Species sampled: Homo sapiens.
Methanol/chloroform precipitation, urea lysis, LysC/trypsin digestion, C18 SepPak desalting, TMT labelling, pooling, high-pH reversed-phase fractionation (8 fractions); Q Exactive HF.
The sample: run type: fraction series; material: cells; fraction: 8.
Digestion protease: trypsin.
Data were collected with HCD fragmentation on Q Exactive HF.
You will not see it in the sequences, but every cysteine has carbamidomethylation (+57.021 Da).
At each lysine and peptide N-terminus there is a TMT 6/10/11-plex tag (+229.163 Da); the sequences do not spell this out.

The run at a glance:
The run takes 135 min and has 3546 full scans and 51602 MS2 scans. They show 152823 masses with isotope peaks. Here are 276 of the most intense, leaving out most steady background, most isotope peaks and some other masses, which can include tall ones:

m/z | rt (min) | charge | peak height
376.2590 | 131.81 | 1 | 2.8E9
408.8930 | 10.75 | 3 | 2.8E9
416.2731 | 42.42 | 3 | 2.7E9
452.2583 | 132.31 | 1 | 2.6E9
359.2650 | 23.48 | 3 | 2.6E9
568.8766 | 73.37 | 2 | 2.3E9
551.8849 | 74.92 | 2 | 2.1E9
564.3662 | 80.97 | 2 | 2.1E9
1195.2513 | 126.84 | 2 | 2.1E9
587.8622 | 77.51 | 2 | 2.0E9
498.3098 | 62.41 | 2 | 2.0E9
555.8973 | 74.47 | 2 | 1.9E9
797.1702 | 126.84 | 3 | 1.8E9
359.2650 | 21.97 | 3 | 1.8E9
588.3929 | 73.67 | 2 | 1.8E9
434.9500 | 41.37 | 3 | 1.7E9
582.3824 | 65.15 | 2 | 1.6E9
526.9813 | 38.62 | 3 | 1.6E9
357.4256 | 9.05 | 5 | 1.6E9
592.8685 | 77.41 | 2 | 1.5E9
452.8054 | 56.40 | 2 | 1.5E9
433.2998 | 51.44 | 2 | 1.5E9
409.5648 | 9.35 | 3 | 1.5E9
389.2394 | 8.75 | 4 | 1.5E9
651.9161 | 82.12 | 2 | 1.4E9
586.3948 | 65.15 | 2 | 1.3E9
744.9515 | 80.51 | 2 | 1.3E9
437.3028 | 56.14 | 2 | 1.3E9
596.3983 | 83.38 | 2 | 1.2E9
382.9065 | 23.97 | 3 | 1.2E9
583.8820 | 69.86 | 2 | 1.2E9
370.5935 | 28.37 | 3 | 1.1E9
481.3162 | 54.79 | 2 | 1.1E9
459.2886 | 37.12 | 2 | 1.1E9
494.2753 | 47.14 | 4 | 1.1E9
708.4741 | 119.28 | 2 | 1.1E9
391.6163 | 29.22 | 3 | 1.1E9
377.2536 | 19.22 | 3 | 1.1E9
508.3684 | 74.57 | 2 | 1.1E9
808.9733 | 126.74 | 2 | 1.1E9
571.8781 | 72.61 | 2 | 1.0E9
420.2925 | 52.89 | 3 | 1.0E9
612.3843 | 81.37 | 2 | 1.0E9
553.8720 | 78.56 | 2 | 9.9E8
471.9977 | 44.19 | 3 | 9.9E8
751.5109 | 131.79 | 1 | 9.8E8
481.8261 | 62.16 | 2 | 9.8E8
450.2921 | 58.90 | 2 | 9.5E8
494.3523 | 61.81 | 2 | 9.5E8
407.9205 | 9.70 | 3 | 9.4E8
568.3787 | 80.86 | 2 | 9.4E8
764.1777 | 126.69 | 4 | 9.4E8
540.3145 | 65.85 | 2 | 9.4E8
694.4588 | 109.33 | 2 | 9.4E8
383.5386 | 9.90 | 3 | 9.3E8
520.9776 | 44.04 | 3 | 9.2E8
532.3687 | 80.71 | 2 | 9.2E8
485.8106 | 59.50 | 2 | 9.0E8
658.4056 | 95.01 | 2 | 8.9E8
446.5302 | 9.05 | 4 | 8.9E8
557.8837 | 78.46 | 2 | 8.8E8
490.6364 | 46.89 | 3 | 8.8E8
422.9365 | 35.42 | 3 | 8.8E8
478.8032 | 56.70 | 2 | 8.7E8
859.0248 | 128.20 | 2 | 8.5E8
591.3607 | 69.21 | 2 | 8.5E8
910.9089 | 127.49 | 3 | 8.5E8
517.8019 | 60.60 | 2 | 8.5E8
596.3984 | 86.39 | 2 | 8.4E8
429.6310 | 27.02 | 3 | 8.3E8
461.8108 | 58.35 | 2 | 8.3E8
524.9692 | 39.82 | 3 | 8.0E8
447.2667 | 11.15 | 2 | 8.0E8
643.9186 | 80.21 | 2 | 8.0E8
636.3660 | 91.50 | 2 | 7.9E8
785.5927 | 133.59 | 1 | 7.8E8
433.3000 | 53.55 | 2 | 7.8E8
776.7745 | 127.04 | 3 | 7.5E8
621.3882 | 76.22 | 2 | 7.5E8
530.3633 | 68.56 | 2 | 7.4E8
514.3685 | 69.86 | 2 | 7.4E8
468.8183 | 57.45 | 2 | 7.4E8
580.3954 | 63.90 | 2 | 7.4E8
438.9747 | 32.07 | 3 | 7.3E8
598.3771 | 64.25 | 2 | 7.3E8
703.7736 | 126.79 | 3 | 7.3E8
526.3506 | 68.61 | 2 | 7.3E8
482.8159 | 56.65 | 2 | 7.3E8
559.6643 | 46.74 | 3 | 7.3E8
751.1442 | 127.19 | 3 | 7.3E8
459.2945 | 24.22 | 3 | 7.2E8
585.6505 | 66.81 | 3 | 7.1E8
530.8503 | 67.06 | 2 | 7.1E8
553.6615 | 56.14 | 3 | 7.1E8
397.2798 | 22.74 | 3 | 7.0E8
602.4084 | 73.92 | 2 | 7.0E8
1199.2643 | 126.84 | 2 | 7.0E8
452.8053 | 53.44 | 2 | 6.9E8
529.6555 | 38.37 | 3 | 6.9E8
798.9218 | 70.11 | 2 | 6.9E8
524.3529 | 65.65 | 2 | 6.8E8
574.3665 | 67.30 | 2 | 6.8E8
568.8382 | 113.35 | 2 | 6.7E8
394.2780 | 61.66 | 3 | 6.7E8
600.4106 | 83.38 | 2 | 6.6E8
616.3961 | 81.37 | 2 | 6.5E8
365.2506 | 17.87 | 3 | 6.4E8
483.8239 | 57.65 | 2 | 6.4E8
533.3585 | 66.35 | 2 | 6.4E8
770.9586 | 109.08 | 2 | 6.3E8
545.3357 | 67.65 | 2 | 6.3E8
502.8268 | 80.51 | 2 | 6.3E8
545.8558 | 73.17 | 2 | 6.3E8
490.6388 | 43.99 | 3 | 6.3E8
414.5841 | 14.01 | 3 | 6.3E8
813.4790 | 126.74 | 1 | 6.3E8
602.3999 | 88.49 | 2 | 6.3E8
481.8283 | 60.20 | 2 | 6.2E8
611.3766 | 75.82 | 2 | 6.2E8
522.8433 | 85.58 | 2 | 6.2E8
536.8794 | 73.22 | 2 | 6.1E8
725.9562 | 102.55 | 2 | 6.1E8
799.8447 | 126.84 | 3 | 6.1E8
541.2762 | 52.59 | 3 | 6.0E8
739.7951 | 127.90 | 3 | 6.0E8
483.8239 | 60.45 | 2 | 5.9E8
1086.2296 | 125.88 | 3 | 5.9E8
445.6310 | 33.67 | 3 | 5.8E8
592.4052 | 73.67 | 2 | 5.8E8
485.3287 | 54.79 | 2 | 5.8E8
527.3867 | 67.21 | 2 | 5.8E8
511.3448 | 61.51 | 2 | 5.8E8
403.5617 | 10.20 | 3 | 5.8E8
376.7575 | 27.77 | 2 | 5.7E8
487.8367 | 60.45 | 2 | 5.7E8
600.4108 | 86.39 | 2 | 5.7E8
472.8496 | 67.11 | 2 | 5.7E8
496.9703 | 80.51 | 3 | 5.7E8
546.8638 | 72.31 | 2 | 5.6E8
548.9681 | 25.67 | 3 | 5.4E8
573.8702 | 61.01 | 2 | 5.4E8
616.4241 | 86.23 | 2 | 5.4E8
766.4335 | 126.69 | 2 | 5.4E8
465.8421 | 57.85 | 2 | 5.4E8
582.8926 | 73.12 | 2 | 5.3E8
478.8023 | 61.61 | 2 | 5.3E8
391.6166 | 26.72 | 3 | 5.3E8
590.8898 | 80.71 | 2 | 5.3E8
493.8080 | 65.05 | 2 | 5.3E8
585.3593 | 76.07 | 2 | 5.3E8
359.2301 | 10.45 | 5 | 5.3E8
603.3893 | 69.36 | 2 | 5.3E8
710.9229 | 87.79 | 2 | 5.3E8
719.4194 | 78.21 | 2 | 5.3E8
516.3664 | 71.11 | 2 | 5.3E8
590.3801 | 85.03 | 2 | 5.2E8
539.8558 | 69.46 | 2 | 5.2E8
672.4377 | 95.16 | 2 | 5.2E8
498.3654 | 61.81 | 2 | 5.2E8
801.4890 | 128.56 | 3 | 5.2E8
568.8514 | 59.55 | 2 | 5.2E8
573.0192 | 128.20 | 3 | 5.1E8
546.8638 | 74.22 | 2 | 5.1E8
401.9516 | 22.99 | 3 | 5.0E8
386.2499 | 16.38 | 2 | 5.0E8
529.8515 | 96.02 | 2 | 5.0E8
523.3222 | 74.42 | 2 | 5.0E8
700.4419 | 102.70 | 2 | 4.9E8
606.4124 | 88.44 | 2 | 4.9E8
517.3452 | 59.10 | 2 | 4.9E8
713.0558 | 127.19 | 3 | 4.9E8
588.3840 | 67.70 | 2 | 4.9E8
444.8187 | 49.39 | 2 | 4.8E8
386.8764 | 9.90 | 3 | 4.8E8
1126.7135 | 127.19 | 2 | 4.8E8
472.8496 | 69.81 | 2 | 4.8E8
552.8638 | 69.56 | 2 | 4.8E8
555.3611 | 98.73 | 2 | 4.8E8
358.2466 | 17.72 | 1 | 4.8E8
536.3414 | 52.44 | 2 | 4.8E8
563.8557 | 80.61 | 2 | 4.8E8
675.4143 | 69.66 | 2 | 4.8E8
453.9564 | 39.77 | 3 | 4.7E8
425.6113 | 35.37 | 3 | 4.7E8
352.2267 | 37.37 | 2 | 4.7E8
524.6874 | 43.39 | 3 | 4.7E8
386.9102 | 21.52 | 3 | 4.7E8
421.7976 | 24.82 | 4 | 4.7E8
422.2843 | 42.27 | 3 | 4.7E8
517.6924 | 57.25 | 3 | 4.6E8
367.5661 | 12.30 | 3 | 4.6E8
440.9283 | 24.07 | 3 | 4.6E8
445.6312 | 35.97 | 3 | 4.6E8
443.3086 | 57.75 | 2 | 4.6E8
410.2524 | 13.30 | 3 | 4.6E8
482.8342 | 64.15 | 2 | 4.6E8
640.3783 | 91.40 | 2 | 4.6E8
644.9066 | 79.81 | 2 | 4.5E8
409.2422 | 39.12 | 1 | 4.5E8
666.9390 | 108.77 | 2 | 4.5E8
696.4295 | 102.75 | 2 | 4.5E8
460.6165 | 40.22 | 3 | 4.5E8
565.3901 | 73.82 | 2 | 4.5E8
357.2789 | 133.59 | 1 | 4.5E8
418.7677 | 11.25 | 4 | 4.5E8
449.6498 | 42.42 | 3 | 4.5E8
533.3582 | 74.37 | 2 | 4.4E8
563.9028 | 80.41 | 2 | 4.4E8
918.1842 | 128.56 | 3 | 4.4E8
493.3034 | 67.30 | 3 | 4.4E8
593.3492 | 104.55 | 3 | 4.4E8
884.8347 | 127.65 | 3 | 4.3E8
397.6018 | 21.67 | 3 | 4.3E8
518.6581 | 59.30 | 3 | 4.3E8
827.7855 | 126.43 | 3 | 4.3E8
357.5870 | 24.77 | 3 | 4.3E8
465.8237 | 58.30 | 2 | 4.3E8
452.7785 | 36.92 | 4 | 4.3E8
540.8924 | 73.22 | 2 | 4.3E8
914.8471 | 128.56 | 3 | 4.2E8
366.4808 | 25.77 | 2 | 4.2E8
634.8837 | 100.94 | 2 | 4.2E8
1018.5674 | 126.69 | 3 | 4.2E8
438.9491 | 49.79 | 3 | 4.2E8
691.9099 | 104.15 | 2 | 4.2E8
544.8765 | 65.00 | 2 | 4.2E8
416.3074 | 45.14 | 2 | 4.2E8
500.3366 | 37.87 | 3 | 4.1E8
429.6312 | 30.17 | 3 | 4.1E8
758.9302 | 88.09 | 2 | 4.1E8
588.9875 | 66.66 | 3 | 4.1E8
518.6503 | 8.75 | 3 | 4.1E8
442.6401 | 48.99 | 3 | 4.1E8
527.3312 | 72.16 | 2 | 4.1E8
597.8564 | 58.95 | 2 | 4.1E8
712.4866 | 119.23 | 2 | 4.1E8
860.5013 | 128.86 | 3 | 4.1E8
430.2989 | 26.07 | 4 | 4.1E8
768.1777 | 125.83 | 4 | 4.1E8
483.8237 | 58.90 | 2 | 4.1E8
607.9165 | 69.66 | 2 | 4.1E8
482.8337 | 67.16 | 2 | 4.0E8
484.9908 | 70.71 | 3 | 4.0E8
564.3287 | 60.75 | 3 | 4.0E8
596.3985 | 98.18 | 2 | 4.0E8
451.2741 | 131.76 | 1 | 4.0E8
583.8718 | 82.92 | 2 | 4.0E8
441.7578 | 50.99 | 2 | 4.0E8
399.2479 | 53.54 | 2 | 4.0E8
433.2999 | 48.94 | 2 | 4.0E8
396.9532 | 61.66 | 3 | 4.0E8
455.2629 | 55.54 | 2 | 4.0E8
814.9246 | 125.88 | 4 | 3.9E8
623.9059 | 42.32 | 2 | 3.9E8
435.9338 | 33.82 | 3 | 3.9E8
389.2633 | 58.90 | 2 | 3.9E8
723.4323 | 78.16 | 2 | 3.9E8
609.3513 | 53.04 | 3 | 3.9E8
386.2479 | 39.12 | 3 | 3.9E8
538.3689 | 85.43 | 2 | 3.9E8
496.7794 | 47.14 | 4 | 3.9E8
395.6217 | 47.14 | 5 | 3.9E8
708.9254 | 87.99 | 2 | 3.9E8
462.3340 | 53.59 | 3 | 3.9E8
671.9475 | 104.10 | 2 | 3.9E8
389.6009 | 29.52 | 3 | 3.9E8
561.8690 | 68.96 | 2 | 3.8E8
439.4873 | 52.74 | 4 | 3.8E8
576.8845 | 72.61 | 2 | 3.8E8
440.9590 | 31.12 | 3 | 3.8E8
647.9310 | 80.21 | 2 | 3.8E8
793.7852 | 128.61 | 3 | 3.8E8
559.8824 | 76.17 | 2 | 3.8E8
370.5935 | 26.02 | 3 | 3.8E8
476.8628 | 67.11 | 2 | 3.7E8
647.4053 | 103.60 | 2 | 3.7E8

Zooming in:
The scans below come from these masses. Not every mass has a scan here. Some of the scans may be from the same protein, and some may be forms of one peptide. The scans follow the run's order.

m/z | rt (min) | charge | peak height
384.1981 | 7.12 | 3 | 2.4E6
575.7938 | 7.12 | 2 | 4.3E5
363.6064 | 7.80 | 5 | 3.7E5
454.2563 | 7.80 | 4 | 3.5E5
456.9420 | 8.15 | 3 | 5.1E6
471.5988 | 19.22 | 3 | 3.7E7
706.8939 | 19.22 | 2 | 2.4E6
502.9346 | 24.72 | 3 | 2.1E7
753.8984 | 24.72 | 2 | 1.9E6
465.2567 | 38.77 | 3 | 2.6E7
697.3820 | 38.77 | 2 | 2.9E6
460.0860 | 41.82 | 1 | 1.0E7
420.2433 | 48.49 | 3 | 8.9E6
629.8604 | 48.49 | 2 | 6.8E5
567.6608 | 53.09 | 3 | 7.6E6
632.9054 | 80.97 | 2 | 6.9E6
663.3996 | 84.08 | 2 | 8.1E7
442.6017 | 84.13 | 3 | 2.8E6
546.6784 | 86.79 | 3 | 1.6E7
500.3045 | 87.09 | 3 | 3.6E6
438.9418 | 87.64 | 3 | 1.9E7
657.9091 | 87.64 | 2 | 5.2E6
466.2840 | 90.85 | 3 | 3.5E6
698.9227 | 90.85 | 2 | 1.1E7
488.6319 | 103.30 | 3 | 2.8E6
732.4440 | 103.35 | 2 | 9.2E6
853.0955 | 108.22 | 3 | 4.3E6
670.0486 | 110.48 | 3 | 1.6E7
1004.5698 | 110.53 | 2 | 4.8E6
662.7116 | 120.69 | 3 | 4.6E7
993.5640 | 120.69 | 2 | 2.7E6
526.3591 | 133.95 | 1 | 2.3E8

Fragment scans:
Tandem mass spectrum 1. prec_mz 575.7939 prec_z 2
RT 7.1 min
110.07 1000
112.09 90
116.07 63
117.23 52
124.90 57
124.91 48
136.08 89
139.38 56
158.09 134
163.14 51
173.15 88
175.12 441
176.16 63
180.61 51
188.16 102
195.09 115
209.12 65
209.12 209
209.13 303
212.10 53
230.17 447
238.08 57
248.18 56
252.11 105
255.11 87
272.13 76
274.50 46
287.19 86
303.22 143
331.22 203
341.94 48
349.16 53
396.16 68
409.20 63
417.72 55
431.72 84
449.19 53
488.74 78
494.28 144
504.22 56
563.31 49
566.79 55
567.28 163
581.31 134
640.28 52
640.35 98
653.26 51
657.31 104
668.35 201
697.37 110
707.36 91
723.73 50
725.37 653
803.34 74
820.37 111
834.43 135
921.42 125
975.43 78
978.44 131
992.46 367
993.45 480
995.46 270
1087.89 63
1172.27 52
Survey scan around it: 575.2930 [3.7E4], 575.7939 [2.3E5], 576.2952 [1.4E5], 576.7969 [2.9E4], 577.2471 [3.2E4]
Match: TYSSGHNR
P(correct): 99%
Close rivals: none in contention
Source protein: Polycomb protein SUZ12 (SUZ12, Q15022)
Ions assigned: H immonium 110.07, R-NH3 immonium 112.09, Y immonium 136.08, y1-NH3+ 158.09, y1+ 175.12, internal GH 195.09, tag ion 230.17, internal HN 252.11, y2-NH3+ 272.13, a1+ 303.22, b1+ 331.22, internal SGHN 396.16, y3-NH3+ 409.20, b6++ 431.72, b7++ 488.74, b2+ 494.28, b3-H2O+ 563.31, parent-H2O++ 566.79, parent-NH3++ 567.28, b3+ 581.31, y6-NH3+ 640.28, a4+ 640.35, y6+ 657.31, b4+ 668.35, a5+ 697.37, b5-H2O+ 707.36, b5+ 725.37, y7-NH3+ 803.34, y7+ 820.37

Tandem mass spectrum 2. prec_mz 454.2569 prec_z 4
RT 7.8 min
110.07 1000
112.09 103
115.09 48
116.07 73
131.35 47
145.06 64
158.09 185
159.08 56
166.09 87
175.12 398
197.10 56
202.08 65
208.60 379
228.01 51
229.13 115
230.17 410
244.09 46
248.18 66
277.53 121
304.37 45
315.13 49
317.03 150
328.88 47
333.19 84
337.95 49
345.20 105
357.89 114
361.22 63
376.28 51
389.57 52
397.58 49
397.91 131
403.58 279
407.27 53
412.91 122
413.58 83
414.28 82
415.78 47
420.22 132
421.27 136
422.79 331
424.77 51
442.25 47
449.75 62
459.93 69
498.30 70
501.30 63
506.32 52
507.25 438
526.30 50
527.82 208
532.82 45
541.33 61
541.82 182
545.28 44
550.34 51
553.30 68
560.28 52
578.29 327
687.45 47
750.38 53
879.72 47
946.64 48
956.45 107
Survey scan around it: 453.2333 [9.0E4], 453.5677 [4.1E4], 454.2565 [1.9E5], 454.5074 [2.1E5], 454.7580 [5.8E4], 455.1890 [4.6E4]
Match: DRKPGSHASSSAR
P(correct): 99%
Close rivals: none in contention
Source protein: Splicing factor, arginine/serine-rich 19 (SCAF1, Q9H7N4)
Ions assigned: H immonium 110.07, R-NH3 immonium 112.09, internal GS 145.06, y1-NH3+ 158.09, internal AS 159.08, y1+ 175.12, y2-NH3+ 229.13, tag ion 230.17, y3+ 333.19, b1+ 345.20, b7+++ 412.91, y4+ 420.22, b3-NH3++ 421.27, parent-H2O++++ 449.75, b5-NH3++ 498.30, b2+ 501.30, y5+ 507.25, b6-H2O++ 541.33, b6-NH3++ 541.82, b6++ 550.34, y6-H2O+ 560.28, y6+ 578.29, y10+ 956.45

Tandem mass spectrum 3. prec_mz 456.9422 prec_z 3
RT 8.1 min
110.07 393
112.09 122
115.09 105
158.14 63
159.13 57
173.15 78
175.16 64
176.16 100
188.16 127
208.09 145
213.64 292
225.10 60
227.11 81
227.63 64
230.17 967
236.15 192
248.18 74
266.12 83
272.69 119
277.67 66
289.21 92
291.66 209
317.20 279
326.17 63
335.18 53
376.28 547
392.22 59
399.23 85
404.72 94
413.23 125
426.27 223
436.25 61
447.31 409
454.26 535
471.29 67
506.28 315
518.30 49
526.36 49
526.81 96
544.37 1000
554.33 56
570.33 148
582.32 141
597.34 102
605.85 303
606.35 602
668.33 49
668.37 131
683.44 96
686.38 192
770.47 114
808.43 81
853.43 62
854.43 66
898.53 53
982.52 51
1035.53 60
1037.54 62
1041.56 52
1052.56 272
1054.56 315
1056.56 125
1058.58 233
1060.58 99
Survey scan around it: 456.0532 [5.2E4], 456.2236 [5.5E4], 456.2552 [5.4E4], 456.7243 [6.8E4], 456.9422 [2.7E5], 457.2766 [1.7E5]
Match: SHQSRPAK
P(correct): 99%
Close rivals: none in contention
Source protein: Transmembrane protein 214 (TMEM214, Q6NUQ4)
Ions assigned: H immonium 110.07, R-NH3 immonium 112.09, b2++ 227.63, tag ion 230.17, internal HQ 266.12, y3++ 272.69, a1+ 289.21, b3++ 291.66, b1+ 317.20, b4-H2O++ 326.17, b4++ 335.18, y1+ 376.28, b5-NH3++ 404.72, b5++ 413.23, a2+ 426.27, b2-H2O+ 436.25, y2+ 447.31, b2+ 454.26, y7-NH3++ 518.30, y3-H2O+ 526.36, y7++ 526.81, y3+ 544.37, a3+ 554.33, b3+ 582.32, y4-NH3+ 683.44, y5-NH3+ 770.47, b5-NH3+ 808.43, y6-NH3+ 898.53

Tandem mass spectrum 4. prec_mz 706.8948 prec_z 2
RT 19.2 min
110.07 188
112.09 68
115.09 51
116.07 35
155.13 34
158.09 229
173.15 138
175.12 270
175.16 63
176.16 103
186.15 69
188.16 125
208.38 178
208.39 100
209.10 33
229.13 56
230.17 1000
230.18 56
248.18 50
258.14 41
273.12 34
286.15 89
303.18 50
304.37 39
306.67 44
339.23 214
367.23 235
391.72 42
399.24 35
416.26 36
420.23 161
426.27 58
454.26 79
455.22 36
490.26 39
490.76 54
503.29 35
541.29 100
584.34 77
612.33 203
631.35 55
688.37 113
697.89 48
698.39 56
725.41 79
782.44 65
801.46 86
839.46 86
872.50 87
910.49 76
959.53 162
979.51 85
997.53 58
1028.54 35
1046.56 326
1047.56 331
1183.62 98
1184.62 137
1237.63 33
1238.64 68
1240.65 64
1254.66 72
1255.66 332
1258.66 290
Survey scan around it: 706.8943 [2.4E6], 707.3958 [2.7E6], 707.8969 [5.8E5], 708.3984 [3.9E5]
Match: HSSALGGASLGAR
P(correct): 99%
Close rivals: none in contention
Source protein: N-acetyl-D-glucosamine kinase (NAGK, Q9UJ70)
Ions assigned: H immonium 110.07, R-NH3 immonium 112.09, y1-NH3+ 158.09, y1+ 175.12, y2-NH3+ 229.13, tag ion 230.17, internal SLG 258.14, internal GGAS 273.12, y3-NH3+ 286.15, y3+ 303.18, a1+ 339.23, b1+ 367.23, b6++ 391.72, y4-NH3+ 399.24, y4+ 416.26, b7++ 420.23, a2+ 426.27, b2+ 454.26, b9-H2O++ 490.26, y5+ 503.29, b3+ 541.29, a4+ 584.34, b4+ 612.33, y7+ 631.35, y8+ 688.37, parent-H2O++ 697.89, parent-H2O++ 13C 698.39, b5+ 725.41, b6+ 782.44, y9+ 801.46, b7+ 839.46, y10+ 872.50, b8+ 910.49, y11+ 959.53, b9-H2O+ 979.51, b9+ 997.53, y12-H2O+ 1028.54, y12+ 1046.56, y12+ 13C 1047.56

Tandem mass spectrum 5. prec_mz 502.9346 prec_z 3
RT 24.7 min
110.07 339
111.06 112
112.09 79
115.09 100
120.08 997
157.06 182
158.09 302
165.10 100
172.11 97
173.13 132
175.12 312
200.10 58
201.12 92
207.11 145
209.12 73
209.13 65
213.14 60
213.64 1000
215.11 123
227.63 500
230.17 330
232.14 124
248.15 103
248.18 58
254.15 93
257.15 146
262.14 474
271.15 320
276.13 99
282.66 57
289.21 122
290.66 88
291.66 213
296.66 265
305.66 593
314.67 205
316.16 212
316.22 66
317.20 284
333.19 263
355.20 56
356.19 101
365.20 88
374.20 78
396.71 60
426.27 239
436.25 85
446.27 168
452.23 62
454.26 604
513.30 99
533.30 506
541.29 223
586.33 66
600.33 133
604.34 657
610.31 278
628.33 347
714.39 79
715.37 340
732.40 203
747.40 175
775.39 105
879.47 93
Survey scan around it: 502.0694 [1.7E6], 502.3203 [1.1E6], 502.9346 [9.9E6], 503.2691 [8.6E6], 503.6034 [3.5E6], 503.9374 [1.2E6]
Match: SHSSFQASLTGR
P(correct): 99%
Close rivals: none in contention
Source protein: Transmembrane protein 214 (TMEM214, Q6NUQ4)
Ions assigned: H immonium 110.07, R-NH3 immonium 112.09, F immonium 120.08, y1-NH3+ 158.09, internal QA-CO 172.11, internal SL-CO 173.13, y1+ 175.12, internal QA 200.10, internal SL 201.12, y2-NH3+ 215.11, b2++ 227.63, tag ion 230.17, y2+ 232.14, b3-H2O++ 262.14, b3++ 271.15, internal FQ 276.13, a1+ 289.21, b4-H2O++ 305.66, b4++ 314.67, y3-NH3+ 316.16, b1+ 317.20, y3+ 333.19, a2+ 426.27, b2-H2O+ 436.25, y4+ 446.27, b6++ 452.23, b2+ 454.26, a3+ 513.30, y5+ 533.30, b3+ 541.29, y6-H2O+ 586.33, a4+ 600.33, y6+ 604.34, b4-H2O+ 610.31, b4+ 628.33, y7-H2O+ 714.39, y7-NH3+ 715.37, y7+ 732.40, a5+ 747.40, b5+ 775.39, y8+ 879.47

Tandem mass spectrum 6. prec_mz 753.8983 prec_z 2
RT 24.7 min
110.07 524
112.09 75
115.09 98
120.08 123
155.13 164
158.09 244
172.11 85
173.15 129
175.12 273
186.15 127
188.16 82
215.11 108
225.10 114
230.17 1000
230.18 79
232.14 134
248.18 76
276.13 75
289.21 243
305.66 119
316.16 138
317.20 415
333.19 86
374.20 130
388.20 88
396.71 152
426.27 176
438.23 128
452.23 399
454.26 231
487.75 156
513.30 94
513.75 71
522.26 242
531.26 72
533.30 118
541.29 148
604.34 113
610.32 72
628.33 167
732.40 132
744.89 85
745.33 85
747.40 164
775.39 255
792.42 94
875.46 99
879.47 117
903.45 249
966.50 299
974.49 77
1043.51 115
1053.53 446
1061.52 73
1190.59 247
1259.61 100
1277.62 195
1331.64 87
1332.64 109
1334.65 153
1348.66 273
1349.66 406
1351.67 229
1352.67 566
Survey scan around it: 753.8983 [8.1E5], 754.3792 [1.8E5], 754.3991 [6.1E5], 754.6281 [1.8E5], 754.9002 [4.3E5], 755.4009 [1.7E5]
The same neutral mass as scan 5, at another charge and at about the same time. The peaks in common include scan 5's b6++, y1+, y2+, y3+, y5+, y6+, y7+ and y8+.
Match: SHSSFQASLTGR
P(correct): 99%
Close rivals: none in contention
Source protein: Transmembrane protein 214 (TMEM214, Q6NUQ4)
Ions assigned: H immonium 110.07, R-NH3 immonium 112.09, F immonium 120.08, y1-NH3+ 158.09, y1+ 175.12, y2-NH3+ 215.11, internal HS 225.10, tag ion 230.17, y2+ 232.14, internal FQ 276.13, a1+ 289.21, y3-NH3+ 316.16, b1+ 317.20, y3+ 333.19, a2+ 426.27, b6++ 452.23, b2+ 454.26, b7++ 487.75, a3+ 513.30, b8-H2O++ 522.26, b8++ 531.26, y5+ 533.30, b3+ 541.29, y6+ 604.34, b4-H2O+ 610.32, b4+ 628.33, y7+ 732.40, parent-H2O++ 744.89, a5+ 747.40, b5+ 775.39, a6+ 875.46, y8+ 879.47, b6+ 903.45, y9+ 966.50, b7+ 974.49, b8-H2O+ 1043.51, y10+ 1053.53, b8+ 1061.52, y11+ 1190.59

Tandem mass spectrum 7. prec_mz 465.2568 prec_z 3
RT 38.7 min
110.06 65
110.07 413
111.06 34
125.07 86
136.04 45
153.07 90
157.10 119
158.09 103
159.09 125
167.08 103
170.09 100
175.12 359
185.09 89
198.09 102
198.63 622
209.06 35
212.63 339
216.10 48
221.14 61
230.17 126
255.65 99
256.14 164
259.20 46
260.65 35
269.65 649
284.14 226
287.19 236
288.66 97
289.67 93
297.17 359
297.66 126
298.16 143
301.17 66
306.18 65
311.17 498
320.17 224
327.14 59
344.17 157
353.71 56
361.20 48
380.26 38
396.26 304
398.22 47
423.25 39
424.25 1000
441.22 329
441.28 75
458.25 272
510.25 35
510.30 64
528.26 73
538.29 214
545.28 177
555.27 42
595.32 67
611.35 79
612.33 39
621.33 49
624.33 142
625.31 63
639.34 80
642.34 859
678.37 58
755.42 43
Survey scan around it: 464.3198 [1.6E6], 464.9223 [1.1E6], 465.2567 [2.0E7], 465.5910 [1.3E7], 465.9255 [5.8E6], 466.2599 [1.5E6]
Match: GHNTLPSPWR
P(correct): 99%
Close rivals: none in contention
Source protein: Glutamine--tRNA ligase (QARS1, P47897)
Ions assigned: H immonium 110.07, internal PS-CO 157.10, y1-NH3+ 158.09, W immonium 159.09, internal PS-H2O 167.08, y1+ 175.12, internal PS 185.09, internal NT-H2O 198.09, b2++ 212.63, internal NT 216.10, tag ion 230.17, internal PW-CO 256.14, a1+ 259.20, b3-H2O++ 260.65, b3++ 269.65, internal PW 284.14, b1+ 287.19, b4-H2O++ 311.17, b4++ 320.17, y2-NH3+ 344.17, y2+ 361.20, a2+ 396.26, b2+ 424.25, y3-NH3+ 441.22, y3+ 458.25, a3+ 510.30, y4-NH3+ 528.26, b3+ 538.29, y4+ 545.28, a4+ 611.35, b4-H2O+ 621.33, y5-H2O+ 624.33, y5-NH3+ 625.31, b4+ 639.34, y5+ 642.34, y6+ 755.42

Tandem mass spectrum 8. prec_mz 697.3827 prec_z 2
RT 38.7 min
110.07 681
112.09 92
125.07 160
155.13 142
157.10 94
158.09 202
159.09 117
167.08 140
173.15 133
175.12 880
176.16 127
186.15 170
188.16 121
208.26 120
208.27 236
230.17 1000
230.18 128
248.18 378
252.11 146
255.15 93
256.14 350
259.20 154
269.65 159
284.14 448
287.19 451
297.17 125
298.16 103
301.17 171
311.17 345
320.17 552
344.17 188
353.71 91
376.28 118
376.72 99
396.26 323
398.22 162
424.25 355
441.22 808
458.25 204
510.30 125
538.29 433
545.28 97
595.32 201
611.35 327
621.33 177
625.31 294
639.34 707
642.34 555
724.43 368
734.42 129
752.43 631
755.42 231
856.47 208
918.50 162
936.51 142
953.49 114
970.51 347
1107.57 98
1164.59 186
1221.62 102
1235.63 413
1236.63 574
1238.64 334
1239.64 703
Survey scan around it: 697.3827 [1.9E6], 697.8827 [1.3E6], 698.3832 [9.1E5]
The same neutral mass as scan 7, at another charge and at about the same time. Recurring here: scan 7's b2+, b3+, b4+, y1+, y3+, y4+, y5+ and y6+.
Match: GHNTLPSPWR
P(correct): 99%
Close rivals: none in contention
Source protein: Glutamine--tRNA ligase (QARS1, P47897)
Ions assigned: H immonium 110.07, R-NH3 immonium 112.09, y1-NH3+ 158.09, W immonium 159.09, y1+ 175.12, tag ion 230.17, internal HN 252.11, internal PW-CO 256.14, a1+ 259.20, internal PW 284.14, b1+ 287.19, y2-NH3+ 344.17, b5++ 376.72, a2+ 396.26, b2+ 424.25, y3-NH3+ 441.22, y3+ 458.25, a3+ 510.30, b3+ 538.29, y4+ 545.28, a4+ 611.35, b4-H2O+ 621.33, y5-NH3+ 625.31, b4+ 639.34, y5+ 642.34, a5+ 724.43, b5-H2O+ 734.42, b5+ 752.43, y6+ 755.42, y7+ 856.47, b7-H2O+ 918.50, b7+ 936.51, y8-NH3+ 953.49, y8+ 970.51, y9+ 1107.57

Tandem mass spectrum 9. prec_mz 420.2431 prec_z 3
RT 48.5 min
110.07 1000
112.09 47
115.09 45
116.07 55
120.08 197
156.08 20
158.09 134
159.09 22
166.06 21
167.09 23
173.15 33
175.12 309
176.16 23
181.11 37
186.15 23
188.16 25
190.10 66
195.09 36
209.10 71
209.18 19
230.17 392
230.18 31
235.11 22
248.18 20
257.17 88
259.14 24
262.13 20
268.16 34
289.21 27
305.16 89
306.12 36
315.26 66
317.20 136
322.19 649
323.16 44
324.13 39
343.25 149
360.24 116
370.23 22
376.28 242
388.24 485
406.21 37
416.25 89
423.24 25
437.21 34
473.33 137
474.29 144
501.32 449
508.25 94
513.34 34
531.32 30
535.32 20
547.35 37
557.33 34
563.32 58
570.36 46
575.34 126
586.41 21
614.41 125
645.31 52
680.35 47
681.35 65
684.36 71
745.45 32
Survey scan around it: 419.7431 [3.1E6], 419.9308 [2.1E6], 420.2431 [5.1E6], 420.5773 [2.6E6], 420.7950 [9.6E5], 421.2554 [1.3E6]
Match: SALLHADFR
P(correct): 99%
Close rivals: none in contention
Source protein: tRNA (guanine(26)-N(2))-dimethyltransferase (TRMT1, Q9NXH9)
Ions assigned: H immonium 110.07, R-NH3 immonium 112.09, F immonium 120.08, y1-NH3+ 158.09, y1+ 175.12, internal HA-CO 181.11, internal HA 209.10, tag ion 230.17, a1+ 289.21, y2-NH3+ 305.16, b1+ 317.20, y2+ 322.19, y5++ 323.16, internal HAD 324.13, a2+ 360.24, b2-H2O+ 370.23, b2+ 388.24, y3+ 437.21, a3+ 473.33, b3+ 501.32, y4+ 508.25, a4+ 586.41, b4+ 614.41, y5+ 645.31

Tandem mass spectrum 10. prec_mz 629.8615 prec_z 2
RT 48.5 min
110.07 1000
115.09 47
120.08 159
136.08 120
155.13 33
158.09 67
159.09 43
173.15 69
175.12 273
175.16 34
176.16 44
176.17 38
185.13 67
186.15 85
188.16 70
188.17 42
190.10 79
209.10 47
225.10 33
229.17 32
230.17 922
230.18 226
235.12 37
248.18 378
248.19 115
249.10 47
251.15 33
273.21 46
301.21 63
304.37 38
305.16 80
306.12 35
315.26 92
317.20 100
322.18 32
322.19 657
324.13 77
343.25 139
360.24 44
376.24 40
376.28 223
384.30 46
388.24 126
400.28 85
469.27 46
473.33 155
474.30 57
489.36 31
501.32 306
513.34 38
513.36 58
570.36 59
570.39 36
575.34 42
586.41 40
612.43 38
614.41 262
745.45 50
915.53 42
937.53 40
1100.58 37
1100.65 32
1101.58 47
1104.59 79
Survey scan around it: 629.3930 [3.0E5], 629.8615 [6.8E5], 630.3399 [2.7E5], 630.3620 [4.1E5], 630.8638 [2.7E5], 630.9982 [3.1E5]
Same neutral mass as scan 9, in a different charge state and at about the same time. Recurring here: scan 9's b1+, b2+, b3+, b4+, y1+ and y2+.
Match: SALLHADFR
P(correct): 99%
Close rivals: none in contention
Source protein: tRNA (guanine(26)-N(2))-dimethyltransferase (TRMT1, Q9NXH9)
Ions assigned: H immonium 110.07, F immonium 120.08, y1-NH3+ 158.09, y1+ 175.12, internal AL 185.13, internal HA 209.10, tag ion 230.17, internal LH 251.15, y2-NH3+ 305.16, b1+ 317.20, y2+ 322.19, internal HAD 324.13, a2+ 360.24, b5++ 376.24, b2+ 388.24, b7++ 469.27, a3+ 473.33, b3+ 501.32, a4+ 586.41, b4+ 614.41, b7+ 937.53

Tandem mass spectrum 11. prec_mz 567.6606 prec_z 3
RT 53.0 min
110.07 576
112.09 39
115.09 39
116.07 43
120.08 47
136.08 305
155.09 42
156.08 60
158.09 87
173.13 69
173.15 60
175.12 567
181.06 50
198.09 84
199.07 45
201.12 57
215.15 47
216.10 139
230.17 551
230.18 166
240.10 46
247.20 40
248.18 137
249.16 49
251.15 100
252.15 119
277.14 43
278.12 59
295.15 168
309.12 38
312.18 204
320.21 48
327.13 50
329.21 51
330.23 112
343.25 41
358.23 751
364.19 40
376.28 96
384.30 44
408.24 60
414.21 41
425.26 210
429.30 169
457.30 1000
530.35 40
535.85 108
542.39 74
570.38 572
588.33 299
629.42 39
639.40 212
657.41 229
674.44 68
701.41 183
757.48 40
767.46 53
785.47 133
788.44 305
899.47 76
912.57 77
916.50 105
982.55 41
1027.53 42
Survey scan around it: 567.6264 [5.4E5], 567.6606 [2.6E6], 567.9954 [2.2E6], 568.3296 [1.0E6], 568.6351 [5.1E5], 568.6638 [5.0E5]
Match: QVLSQQSLYLHR
P(correct): 99%
Close rivals: none in contention
Source protein: Tripartite motif-containing protein 16 (TRIM16, O95361) (or a close relative)
Ions assigned: H immonium 110.07, R-NH3 immonium 112.09, Y immonium 136.08, y1-NH3+ 158.09, internal LS-CO 173.13, y1+ 175.12, internal SQ-H2O 198.09, internal LS 201.12, internal SQ 216.10, tag ion 230.17, internal LH 251.15, y2-NH3+ 295.15, y2+ 312.18, a1+ 330.23, b1+ 358.23, internal SLY 364.19, y3-NH3+ 408.24, internal YLH 414.21, y3+ 425.26, a2+ 429.30, b2+ 457.30, a3+ 542.39, b3+ 570.38, y4+ 588.33, a4+ 629.42, b4-H2O+ 639.40, b4+ 657.41, y5+ 701.41, a5+ 757.48, b5-H2O+ 767.46, b5+ 785.47, y6+ 788.44, y7-NH3+ 899.47, y7+ 916.50, b7-H2O+ 982.55, y8-NH3+ 1027.53

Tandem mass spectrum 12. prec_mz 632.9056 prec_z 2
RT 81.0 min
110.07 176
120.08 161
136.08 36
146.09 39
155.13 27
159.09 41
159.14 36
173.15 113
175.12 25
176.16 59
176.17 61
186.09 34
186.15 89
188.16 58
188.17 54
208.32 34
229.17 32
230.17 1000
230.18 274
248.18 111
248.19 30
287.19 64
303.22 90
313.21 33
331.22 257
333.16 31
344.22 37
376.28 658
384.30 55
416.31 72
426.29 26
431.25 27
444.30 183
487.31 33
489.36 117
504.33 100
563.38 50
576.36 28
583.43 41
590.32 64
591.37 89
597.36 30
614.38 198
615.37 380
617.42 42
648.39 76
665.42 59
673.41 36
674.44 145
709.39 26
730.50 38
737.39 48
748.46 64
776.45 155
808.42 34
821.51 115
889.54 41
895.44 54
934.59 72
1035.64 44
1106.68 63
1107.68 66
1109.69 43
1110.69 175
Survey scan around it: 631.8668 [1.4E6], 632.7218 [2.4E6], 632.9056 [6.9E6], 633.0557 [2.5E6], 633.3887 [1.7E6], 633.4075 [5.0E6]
Match: TLFGQLK
P(correct): 99%
Close rivals: none in contention
Source protein: Myotubularin-related protein 12 (MTMR12, Q9C0I1)
Ions assigned: F immonium 120.08, tag ion 230.17, a1+ 303.22, b1+ 331.22, internal FGQ 333.16, y1+ 376.28, a2+ 416.31, b2-H2O+ 426.29, b2+ 444.30, y2+ 489.36, a3+ 563.38, b3+ 591.37, y3+ 617.42, b4+ 648.39, y4+ 674.44, a5+ 748.46, b5+ 776.45, y5+ 821.51, b6+ 889.54, y6+ 934.59

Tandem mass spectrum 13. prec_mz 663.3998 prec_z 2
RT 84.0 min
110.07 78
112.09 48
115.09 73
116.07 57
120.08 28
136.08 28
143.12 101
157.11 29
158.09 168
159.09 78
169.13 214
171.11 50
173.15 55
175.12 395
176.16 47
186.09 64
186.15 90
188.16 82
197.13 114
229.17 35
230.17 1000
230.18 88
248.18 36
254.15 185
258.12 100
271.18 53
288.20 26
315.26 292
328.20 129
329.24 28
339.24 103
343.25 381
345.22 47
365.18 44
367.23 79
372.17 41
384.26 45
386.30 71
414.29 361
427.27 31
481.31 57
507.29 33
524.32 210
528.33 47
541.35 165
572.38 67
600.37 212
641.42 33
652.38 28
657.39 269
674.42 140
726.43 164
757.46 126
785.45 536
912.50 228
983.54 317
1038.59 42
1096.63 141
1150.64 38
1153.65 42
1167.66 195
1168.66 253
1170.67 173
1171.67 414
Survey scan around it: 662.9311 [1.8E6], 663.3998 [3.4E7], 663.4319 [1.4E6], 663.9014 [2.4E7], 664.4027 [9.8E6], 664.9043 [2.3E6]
Match: LAWGQPVGLR
P(correct): 99%
Close rivals: none in contention
Source protein: Glutamine--tRNA ligase (QARS1, P47897)
Ions assigned: R-NH3 immonium 112.09, internal GL-CO 143.12, y1-H2O+ 157.11, y1-NH3+ 158.09, W immonium 159.09, internal PV-CO 169.13, internal GL 171.11, y1+ 175.12, internal GQ 186.09, internal PV 197.13, tag ion 230.17, internal PVG 254.15, internal AW 258.12, y5++ 271.18, y2+ 288.20, a1+ 315.26, y3-NH3+ 328.20, b1+ 343.25, y3+ 345.22, internal PVGL 367.23, internal WGQ 372.17, a2+ 386.30, b2+ 414.29, y4-NH3+ 427.27, y5-NH3+ 524.32, y5+ 541.35, a3+ 572.38, b3+ 600.37, y6-NH3+ 652.38, b4+ 657.39, y7+ 726.43, a5+ 757.46, b5+ 785.45, y8+ 912.50, y9+ 983.54, b8+ 1038.59

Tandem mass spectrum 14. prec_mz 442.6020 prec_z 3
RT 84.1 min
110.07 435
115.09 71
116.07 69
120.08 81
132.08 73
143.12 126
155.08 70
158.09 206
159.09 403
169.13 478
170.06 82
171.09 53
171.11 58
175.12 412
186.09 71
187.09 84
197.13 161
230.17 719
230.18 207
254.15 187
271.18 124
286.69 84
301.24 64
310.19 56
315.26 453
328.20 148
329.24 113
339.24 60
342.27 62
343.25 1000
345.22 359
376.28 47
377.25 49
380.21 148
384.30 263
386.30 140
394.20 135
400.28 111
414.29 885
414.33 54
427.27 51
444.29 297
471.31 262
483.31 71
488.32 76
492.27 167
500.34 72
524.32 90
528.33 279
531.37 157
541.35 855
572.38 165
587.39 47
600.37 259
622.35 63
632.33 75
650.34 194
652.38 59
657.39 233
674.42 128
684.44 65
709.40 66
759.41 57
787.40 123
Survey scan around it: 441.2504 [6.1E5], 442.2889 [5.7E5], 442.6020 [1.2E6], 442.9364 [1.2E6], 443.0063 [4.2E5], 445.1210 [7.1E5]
Same neutral mass as scan 13, in a different charge state and at about the same time. Recurring here: scan 13's b1+, b2+, b3+, b4+, y1+, y3+, y5+ and y5++.
Match: LAWGQPVGLR
P(correct): 99%
Close rivals: none in contention
Source protein: Glutamine--tRNA ligase (QARS1, P47897)
Ions assigned: internal GL-CO 143.12, y1-NH3+ 158.09, W immonium 159.09, internal PV-CO 169.13, internal GL 171.11, y1+ 175.12, internal GQ 186.09, internal PV 197.13, tag ion 230.17, internal PVG 254.15, y5++ 271.18, a1+ 315.26, y3-NH3+ 328.20, b1+ 343.25, y3+ 345.22, a2+ 386.30, b2+ 414.29, y4-NH3+ 427.27, y4+ 444.29, y9++ 492.27, y5-NH3+ 524.32, y5+ 541.35, a3+ 572.38, b3+ 600.37, y6-NH3+ 652.38, b4+ 657.39, y7-NH3+ 709.40

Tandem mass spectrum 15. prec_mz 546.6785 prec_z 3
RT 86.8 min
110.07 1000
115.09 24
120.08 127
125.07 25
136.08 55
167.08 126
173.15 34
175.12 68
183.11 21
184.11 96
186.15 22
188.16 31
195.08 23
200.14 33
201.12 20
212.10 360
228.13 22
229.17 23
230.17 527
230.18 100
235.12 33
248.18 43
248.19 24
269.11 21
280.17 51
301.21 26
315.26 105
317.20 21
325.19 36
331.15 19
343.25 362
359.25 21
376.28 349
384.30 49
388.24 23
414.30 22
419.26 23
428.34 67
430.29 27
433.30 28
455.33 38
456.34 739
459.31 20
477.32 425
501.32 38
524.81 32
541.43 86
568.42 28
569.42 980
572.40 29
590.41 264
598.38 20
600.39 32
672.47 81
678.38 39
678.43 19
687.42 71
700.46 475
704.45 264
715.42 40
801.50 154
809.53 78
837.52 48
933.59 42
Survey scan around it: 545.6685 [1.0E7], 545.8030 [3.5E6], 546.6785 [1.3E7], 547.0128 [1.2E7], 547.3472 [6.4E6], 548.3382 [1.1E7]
Match: LLLMHPNLTK
P(correct): 99%
Close rivals: none in contention
Source protein: Transmembrane protein 214 (TMEM214, Q6NUQ4)
Ions assigned: H immonium 110.07, internal PN-CO 184.11, internal NL-CO 200.14, internal PN 212.10, internal NL 228.13, tag ion 230.17, internal HP 235.12, internal MH 269.11, a1+ 315.26, internal PNL 325.19, b1+ 343.25, y1-NH3+ 359.25, y1+ 376.28, b5++ 419.26, a2+ 428.34, b2+ 456.34, y2-H2O+ 459.31, y2+ 477.32, b7++ 524.81, a3+ 541.43, b3+ 569.42, y3-H2O+ 572.40, y3+ 590.41, a4+ 672.47, y4-NH3+ 687.42, b4+ 700.46, y4+ 704.45, y5+ 801.50, a5+ 809.53, b5+ 837.52

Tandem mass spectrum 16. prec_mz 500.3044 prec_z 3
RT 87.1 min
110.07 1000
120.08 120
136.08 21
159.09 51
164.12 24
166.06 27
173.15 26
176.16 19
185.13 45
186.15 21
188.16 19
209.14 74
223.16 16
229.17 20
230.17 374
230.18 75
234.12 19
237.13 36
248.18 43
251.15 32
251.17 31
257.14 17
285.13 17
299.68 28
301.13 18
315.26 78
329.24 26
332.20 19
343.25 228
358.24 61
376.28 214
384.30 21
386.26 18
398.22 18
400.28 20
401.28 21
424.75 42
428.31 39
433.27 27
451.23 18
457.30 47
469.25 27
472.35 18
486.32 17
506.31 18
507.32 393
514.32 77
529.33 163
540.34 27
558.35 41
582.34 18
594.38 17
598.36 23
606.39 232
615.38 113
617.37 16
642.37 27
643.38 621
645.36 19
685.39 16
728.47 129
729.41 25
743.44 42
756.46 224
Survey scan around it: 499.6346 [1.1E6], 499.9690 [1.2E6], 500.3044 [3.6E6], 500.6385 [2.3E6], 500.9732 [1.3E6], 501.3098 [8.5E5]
Match: LWNLHVMK
P(correct): 99%
Close rivals: none in contention
Source protein: Polycomb protein SUZ12 (SUZ12, Q15022)
Ions assigned: H immonium 110.07, W immonium 159.09, internal HV-CO 209.14, internal LH-CO 223.16, tag ion 230.17, internal HV 237.13, internal LH 251.15, internal WN 301.13, a1+ 315.26, b1+ 343.25, y1+ 376.28, y2+ 507.32, b2+ 529.33, y3+ 606.39, a3+ 615.38, b3+ 643.38, a4+ 728.47, y4+ 743.44, b4+ 756.46

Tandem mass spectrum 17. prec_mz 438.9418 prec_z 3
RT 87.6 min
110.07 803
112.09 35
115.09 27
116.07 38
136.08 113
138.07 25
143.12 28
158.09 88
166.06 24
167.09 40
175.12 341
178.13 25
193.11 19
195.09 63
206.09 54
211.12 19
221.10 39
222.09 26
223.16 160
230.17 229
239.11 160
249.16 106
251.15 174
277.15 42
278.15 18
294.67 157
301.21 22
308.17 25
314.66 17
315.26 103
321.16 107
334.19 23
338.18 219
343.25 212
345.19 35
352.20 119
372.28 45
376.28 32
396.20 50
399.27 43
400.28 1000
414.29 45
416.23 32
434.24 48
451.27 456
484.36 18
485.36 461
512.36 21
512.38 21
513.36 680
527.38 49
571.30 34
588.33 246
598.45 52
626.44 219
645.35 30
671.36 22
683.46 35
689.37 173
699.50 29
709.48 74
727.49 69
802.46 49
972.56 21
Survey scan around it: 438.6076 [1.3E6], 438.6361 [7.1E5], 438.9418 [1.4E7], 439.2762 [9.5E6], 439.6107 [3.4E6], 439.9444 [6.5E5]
Match: LGILTHLYR
P(correct): 99%
Close rivals: none in contention
Source protein: N-acetyl-D-glucosamine kinase (NAGK, Q9UJ70)
Ions assigned: H immonium 110.07, R-NH3 immonium 112.09, Y immonium 136.08, y1-NH3+ 158.09, y1+ 175.12, internal TH-CO 211.12, internal TH-H2O 221.10, internal HL-CO 223.16, tag ion 230.17, internal TH 239.11, internal LY-CO 249.16, internal HL 251.15, internal LY 277.15, y4++ 294.67, a1+ 315.26, y2-NH3+ 321.16, internal LTH-H2O 334.19, y2+ 338.18, b1+ 343.25, y5++ 345.19, internal LTH 352.20, a2+ 372.28, b2+ 400.28, y3-NH3+ 434.24, y3+ 451.27, a3+ 485.36, b3+ 513.36, y4-NH3+ 571.30, y4+ 588.33, a4+ 598.45, b4+ 626.44, y5-H2O+ 671.36, y5+ 689.37, a5+ 699.50, b5-H2O+ 709.48, b5+ 727.49, y6+ 802.46, y8+ 972.56

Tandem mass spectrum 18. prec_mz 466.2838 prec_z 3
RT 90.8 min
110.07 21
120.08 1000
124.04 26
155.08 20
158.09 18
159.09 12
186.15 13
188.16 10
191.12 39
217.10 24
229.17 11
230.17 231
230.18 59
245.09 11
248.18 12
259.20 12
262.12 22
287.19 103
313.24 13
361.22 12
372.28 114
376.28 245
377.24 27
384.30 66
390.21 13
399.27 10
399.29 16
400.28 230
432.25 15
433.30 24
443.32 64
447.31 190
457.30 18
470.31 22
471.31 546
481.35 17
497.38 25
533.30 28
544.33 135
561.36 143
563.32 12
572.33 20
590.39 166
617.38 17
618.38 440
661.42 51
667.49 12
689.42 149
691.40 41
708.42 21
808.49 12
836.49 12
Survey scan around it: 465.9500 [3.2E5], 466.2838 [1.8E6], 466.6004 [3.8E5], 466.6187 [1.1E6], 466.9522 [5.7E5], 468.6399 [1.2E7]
Match: GIAFAFNAK
P(correct): 99%
Close rivals: none in contention
Source protein: Exportin-7 (XPO7, Q9UIA9)
Ions assigned: F immonium 120.08, tag ion 230.17, a1+ 259.20, internal FN 262.12, b1+ 287.19, a2+ 372.28, y1+ 376.28, b2+ 400.28, a3+ 443.32, y2+ 447.31, b3+ 471.31, y3-NH3+ 544.33, y3+ 561.36, a4+ 590.39, b4+ 618.38, a5+ 661.42, b5+ 689.42, y4-NH3+ 691.40, y4+ 708.42, a6+ 808.49, b6+ 836.49

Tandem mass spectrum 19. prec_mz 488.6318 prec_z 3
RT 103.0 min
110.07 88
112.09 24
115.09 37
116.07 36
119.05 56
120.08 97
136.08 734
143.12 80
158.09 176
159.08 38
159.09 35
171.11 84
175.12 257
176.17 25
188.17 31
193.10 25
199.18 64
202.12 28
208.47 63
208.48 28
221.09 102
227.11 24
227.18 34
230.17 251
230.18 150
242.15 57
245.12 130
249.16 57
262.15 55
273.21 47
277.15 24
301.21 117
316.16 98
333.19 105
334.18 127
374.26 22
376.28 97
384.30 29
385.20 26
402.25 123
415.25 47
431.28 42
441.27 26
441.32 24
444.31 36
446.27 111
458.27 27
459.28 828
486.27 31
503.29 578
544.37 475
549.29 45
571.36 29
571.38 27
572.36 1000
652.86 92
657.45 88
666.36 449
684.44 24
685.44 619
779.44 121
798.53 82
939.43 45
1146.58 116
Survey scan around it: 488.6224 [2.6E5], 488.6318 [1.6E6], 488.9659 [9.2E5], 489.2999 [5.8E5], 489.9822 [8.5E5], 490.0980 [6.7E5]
Match: ATGILLYGLASR
P(correct): 99%
Close rivals: none in contention
Source protein: Glutamine--tRNA ligase (QARS1, P47897)
Ions assigned: R-NH3 immonium 112.09, Y immonium 136.08, internal GI-CO 143.12, y1-NH3+ 158.09, internal TG 159.08, internal GI 171.11, y1+ 175.12, internal YG-CO 193.10, internal IL-CO 199.18, internal YG 221.09, internal IL 227.18, tag ion 230.17, internal GLA 242.15, y2-NH3+ 245.12, internal LY-CO 249.16, y2+ 262.15, a1+ 273.21, internal LY 277.15, b1+ 301.21, y3-NH3+ 316.16, y3+ 333.19, internal LYG 334.18, a2+ 374.26, b2+ 402.25, a3+ 431.28, b3-H2O+ 441.27, y4+ 446.27, b3+ 459.28, y5-NH3+ 486.27, y5+ 503.29, a4+ 544.37, b4+ 572.36, a5+ 657.45, y6+ 666.36, b5+ 685.44, y7+ 779.44, b6+ 798.53

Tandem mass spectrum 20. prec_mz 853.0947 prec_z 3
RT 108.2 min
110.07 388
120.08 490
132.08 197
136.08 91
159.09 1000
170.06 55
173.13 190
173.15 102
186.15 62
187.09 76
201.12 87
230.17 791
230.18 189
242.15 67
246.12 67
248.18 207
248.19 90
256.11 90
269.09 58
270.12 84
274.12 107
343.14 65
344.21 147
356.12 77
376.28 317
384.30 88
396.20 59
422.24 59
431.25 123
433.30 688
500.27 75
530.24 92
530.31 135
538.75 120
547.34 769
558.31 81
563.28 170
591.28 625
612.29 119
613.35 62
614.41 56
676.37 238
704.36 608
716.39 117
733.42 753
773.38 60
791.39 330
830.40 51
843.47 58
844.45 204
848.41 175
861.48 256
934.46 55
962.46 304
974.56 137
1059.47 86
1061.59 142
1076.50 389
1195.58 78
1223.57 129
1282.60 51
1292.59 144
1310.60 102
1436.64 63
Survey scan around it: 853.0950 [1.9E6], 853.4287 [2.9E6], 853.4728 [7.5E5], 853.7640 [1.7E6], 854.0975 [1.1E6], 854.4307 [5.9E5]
Match: NSCISGNNFSWSLQWNGK
P(correct): 99%
Close rivals: none in contention
Source protein: Tripartite motif-containing protein 16 (TRIM16, O95361)
Ions assigned: F immonium 120.08, W immonium 159.09, internal IS-CO 173.13, internal IS 201.12, tag ion 230.17, internal LQ 242.15, internal SW-CO 246.12, internal SW-H2O 256.11, internal SW 274.12, b1+ 344.21, y1+ 376.28, b2+ 431.25, y2+ 433.30, y3-NH3+ 530.31, y3+ 547.34, a3+ 563.28, b3+ 591.28, a4+ 676.37, b4+ 704.36, y4-NH3+ 716.39, y4+ 733.42, b5-H2O+ 773.38, b5+ 791.39, b6-H2O+ 830.40, y5-NH3+ 844.45, b6+ 848.41, y5+ 861.48, a7+ 934.46, b7+ 962.46, y6+ 974.56, b8-NH3+ 1059.47, y7+ 1061.59, b8+ 1076.50, a9+ 1195.58, b9+ 1223.57, a10+ 1282.60, b10-H2O+ 1292.59, b10+ 1310.60

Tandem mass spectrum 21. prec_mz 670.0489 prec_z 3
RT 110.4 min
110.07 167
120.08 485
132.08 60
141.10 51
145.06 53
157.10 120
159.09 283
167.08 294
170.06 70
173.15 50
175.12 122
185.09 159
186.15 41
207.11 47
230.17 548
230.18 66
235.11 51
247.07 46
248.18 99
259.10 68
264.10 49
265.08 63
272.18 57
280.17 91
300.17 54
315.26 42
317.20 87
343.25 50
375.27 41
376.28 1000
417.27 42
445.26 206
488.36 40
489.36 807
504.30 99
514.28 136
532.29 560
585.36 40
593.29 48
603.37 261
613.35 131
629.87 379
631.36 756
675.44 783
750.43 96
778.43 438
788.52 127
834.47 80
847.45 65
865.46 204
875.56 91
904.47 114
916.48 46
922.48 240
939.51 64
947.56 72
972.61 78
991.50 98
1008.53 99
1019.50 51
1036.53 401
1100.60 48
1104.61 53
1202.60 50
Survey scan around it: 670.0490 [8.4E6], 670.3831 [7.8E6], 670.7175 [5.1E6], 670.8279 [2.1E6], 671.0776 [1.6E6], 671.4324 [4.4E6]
Match: SQSVFSGNPSIWLK
P(correct): 99%
Close rivals: none in contention
Source protein: Transmembrane protein 214 (TMEM214, Q6NUQ4)
Ions assigned: F immonium 120.08, internal SG 145.06, internal PS-CO 157.10, W immonium 159.09, internal PS-H2O 167.08, internal PS 185.09, internal FS-CO 207.11, tag ion 230.17, internal FS 235.11, internal SGN 259.10, internal IW-CO 272.18, internal IW 300.17, b1+ 317.20, y1+ 376.28, a2+ 417.27, b2+ 445.26, y2+ 489.36, a3+ 504.30, b3-H2O+ 514.28, b3+ 532.29, a4+ 603.37, b4-H2O+ 613.35, b4+ 631.36, y3+ 675.44, a5+ 750.43, b5+ 778.43, y4+ 788.52, b6-H2O+ 847.45, b6+ 865.46, y5+ 875.56, b7-H2O+ 904.47, b7+ 922.48, y6+ 972.61, a8+ 1008.53, b8-NH3+ 1019.50, b8+ 1036.53, b10-H2O+ 1202.60

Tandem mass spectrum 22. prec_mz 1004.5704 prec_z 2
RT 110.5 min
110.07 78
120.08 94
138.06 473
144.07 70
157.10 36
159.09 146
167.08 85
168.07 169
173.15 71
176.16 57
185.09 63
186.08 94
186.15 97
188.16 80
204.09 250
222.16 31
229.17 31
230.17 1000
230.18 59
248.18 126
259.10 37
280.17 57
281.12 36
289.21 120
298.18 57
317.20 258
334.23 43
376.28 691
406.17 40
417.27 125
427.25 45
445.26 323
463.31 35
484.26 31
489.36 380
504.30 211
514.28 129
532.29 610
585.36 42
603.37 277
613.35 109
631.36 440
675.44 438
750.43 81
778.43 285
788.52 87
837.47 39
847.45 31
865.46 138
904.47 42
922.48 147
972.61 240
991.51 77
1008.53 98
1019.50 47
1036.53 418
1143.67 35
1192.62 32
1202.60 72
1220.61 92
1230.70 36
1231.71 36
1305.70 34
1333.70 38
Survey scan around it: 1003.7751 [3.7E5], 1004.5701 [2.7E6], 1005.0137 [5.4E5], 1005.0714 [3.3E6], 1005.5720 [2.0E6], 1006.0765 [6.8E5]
Same neutral mass as scan 21, at another charge and at about the same time. Shared peaks include that scan's b6+, b7+, b8+, y1+, y2+, y3+, y4+ and y6+.
Match: SQSVFSGNPSIWLK
P(correct): 99%
Close rivals: none in contention
Source protein: Transmembrane protein 214 (TMEM214, Q6NUQ4)
Ions assigned: F immonium 120.08, internal PS-CO 157.10, W immonium 159.09, internal PS-H2O 167.08, internal PS 185.09, tag ion 230.17, internal SGN 259.10, internal PSI-H2O 280.17, a1+ 289.21, internal PSI 298.18, b1+ 317.20, y1+ 376.28, internal FSGN 406.17, a2+ 417.27, b2-H2O+ 427.25, b2+ 445.26, internal PSIW 484.26, y2+ 489.36, a3+ 504.30, b3-H2O+ 514.28, b3+ 532.29, a4+ 603.37, b4-H2O+ 613.35, b4+ 631.36, y3+ 675.44, a5+ 750.43, b5+ 778.43, y4+ 788.52, y13-H2O++ 837.47, b6-H2O+ 847.45, b6+ 865.46, b7-H2O+ 904.47, b7+ 922.48, y6+ 972.61, a8+ 1008.53, b8-NH3+ 1019.50, b8+ 1036.53, y8+ 1143.67, a10+ 1192.62, b10-H2O+ 1202.60, b10+ 1220.61, y9+ 1230.70, y9+ 13C 1231.71, a11+ 1305.70, b11+ 1333.70

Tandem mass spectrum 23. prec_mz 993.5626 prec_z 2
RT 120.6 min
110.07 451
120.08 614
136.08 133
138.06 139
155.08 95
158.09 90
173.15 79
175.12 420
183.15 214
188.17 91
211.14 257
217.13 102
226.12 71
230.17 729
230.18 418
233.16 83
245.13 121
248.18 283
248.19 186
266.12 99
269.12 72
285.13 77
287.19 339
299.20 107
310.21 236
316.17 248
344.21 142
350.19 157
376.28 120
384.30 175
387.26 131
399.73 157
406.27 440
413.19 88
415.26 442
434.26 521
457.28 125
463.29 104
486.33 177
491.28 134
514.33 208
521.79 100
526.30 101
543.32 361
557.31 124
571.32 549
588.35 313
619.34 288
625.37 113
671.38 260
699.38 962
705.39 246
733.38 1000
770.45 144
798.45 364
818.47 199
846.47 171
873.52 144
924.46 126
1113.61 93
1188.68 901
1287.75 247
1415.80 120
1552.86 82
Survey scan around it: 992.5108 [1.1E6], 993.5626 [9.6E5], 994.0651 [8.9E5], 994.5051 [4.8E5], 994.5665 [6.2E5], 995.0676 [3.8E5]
Match: GFHQVPFAPIVFIER
P(correct): 99%
Close rivals: none in contention
Source protein: Glutamine--tRNA ligase (QARS1, P47897)
Ions assigned: H immonium 110.07, F immonium 120.08, y1-NH3+ 158.09, y1+ 175.12, internal PI-CO 183.15, internal PI 211.14, internal PF-CO 217.13, tag ion 230.17, internal PF 245.13, internal HQ 266.12, internal FH 285.13, b1+ 287.19, internal PIV 310.21, internal PFA 316.17, a2+ 406.27, internal FHQ 413.19, b2+ 434.26, internal PIVF 457.28, b7++ 521.79, internal PFAPI 526.30, a3+ 543.32, b8++ 557.31, b3+ 571.32, internal PFAPIV 625.37, a4+ 671.38, b4+ 699.38, a5+ 770.45, b5+ 798.45, y7+ 873.52, b8+ 1113.61, y10+ 1188.68, y11+ 1287.75, y12+ 1415.80, y13+ 1552.86

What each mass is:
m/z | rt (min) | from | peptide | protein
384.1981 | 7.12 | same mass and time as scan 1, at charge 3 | TYSSGHNR | SUZ12
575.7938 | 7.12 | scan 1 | TYSSGHNR | SUZ12
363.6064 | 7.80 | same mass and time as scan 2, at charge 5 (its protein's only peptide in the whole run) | DRKPGSHASSSAR | SCAF1 (rests on one peptide)
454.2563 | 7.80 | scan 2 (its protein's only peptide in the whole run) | DRKPGSHASSSAR | SCAF1 (rests on one peptide)
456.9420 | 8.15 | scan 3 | SHQSRPAK | TMEM214
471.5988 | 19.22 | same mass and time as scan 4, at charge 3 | HSSALGGASLGAR | NAGK
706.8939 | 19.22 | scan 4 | HSSALGGASLGAR | NAGK
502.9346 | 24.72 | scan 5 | SHSSFQASLTGR | TMEM214
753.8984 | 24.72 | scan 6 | SHSSFQASLTGR | TMEM214
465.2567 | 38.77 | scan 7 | GHNTLPSPWR | QARS1
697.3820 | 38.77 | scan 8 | GHNTLPSPWR | QARS1
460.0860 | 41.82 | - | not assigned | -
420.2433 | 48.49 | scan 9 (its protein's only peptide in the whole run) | SALLHADFR | TRMT1 (rests on one peptide)
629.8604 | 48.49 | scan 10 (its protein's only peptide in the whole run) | SALLHADFR | TRMT1 (rests on one peptide)
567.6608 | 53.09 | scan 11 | QVLSQQSLYLHR | TRIM16 (or a close relative)
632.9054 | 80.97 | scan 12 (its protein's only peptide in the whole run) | TLFGQLK | MTMR12 (rests on one peptide)
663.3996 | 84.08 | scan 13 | LAWGQPVGLR | QARS1
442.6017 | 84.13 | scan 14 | LAWGQPVGLR | QARS1
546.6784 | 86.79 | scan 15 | LLLMHPNLTK | TMEM214
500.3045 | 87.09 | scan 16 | LWNLHVMK | SUZ12
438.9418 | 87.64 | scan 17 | LGILTHLYR | NAGK
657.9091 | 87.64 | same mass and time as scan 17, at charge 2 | LGILTHLYR | NAGK
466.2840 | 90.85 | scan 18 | GIAFAFNAK | XPO7
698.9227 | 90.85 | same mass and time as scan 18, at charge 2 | GIAFAFNAK | XPO7
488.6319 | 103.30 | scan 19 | ATGILLYGLASR | QARS1
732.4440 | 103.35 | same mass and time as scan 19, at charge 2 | ATGILLYGLASR | QARS1
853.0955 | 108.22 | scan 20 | NSCISGNNFSWSLQWNGK | TRIM16
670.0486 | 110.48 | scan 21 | SQSVFSGNPSIWLK | TMEM214
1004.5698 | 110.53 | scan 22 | SQSVFSGNPSIWLK | TMEM214
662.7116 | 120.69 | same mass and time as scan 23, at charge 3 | GFHQVPFAPIVFIER | QARS1
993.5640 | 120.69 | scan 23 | GFHQVPFAPIVFIER | QARS1
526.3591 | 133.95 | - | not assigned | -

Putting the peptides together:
- Scans 1 and 16: 2 peptides of Polycomb protein SUZ12 (SUZ12, Q15022). These scans cover residues 556-563 and 616-623 of its 739 residues.
- Scans 3, 5, 6, 15, 21 and 22: 4 peptides of Transmembrane protein 214 (TMEM214, Q6NUQ4). These scans cover residues 130-143, 247-254, 301-310 and 503-514 of its 689 residues.
- Scans 4 and 17: 2 peptides of N-acetyl-D-glucosamine kinase (NAGK, Q9UJ70). These scans cover residues 198-206 and 309-321 of its 344 residues.
- Scans 7, 8, 13, 14, 19 and 23: 4 peptides of Glutamine--tRNA ligase (QARS1, P47897). These scans cover residues 51-62, 367-376, 602-616 and 630-639 of its 775 residues.
- Scans 11 and 20: 2 peptides of Tripartite motif-containing protein 16 (TRIM16, O95361). These scans cover residues 417-428 and 457-474 of its 564 residues. 1 of the peptides could also come from a close relative.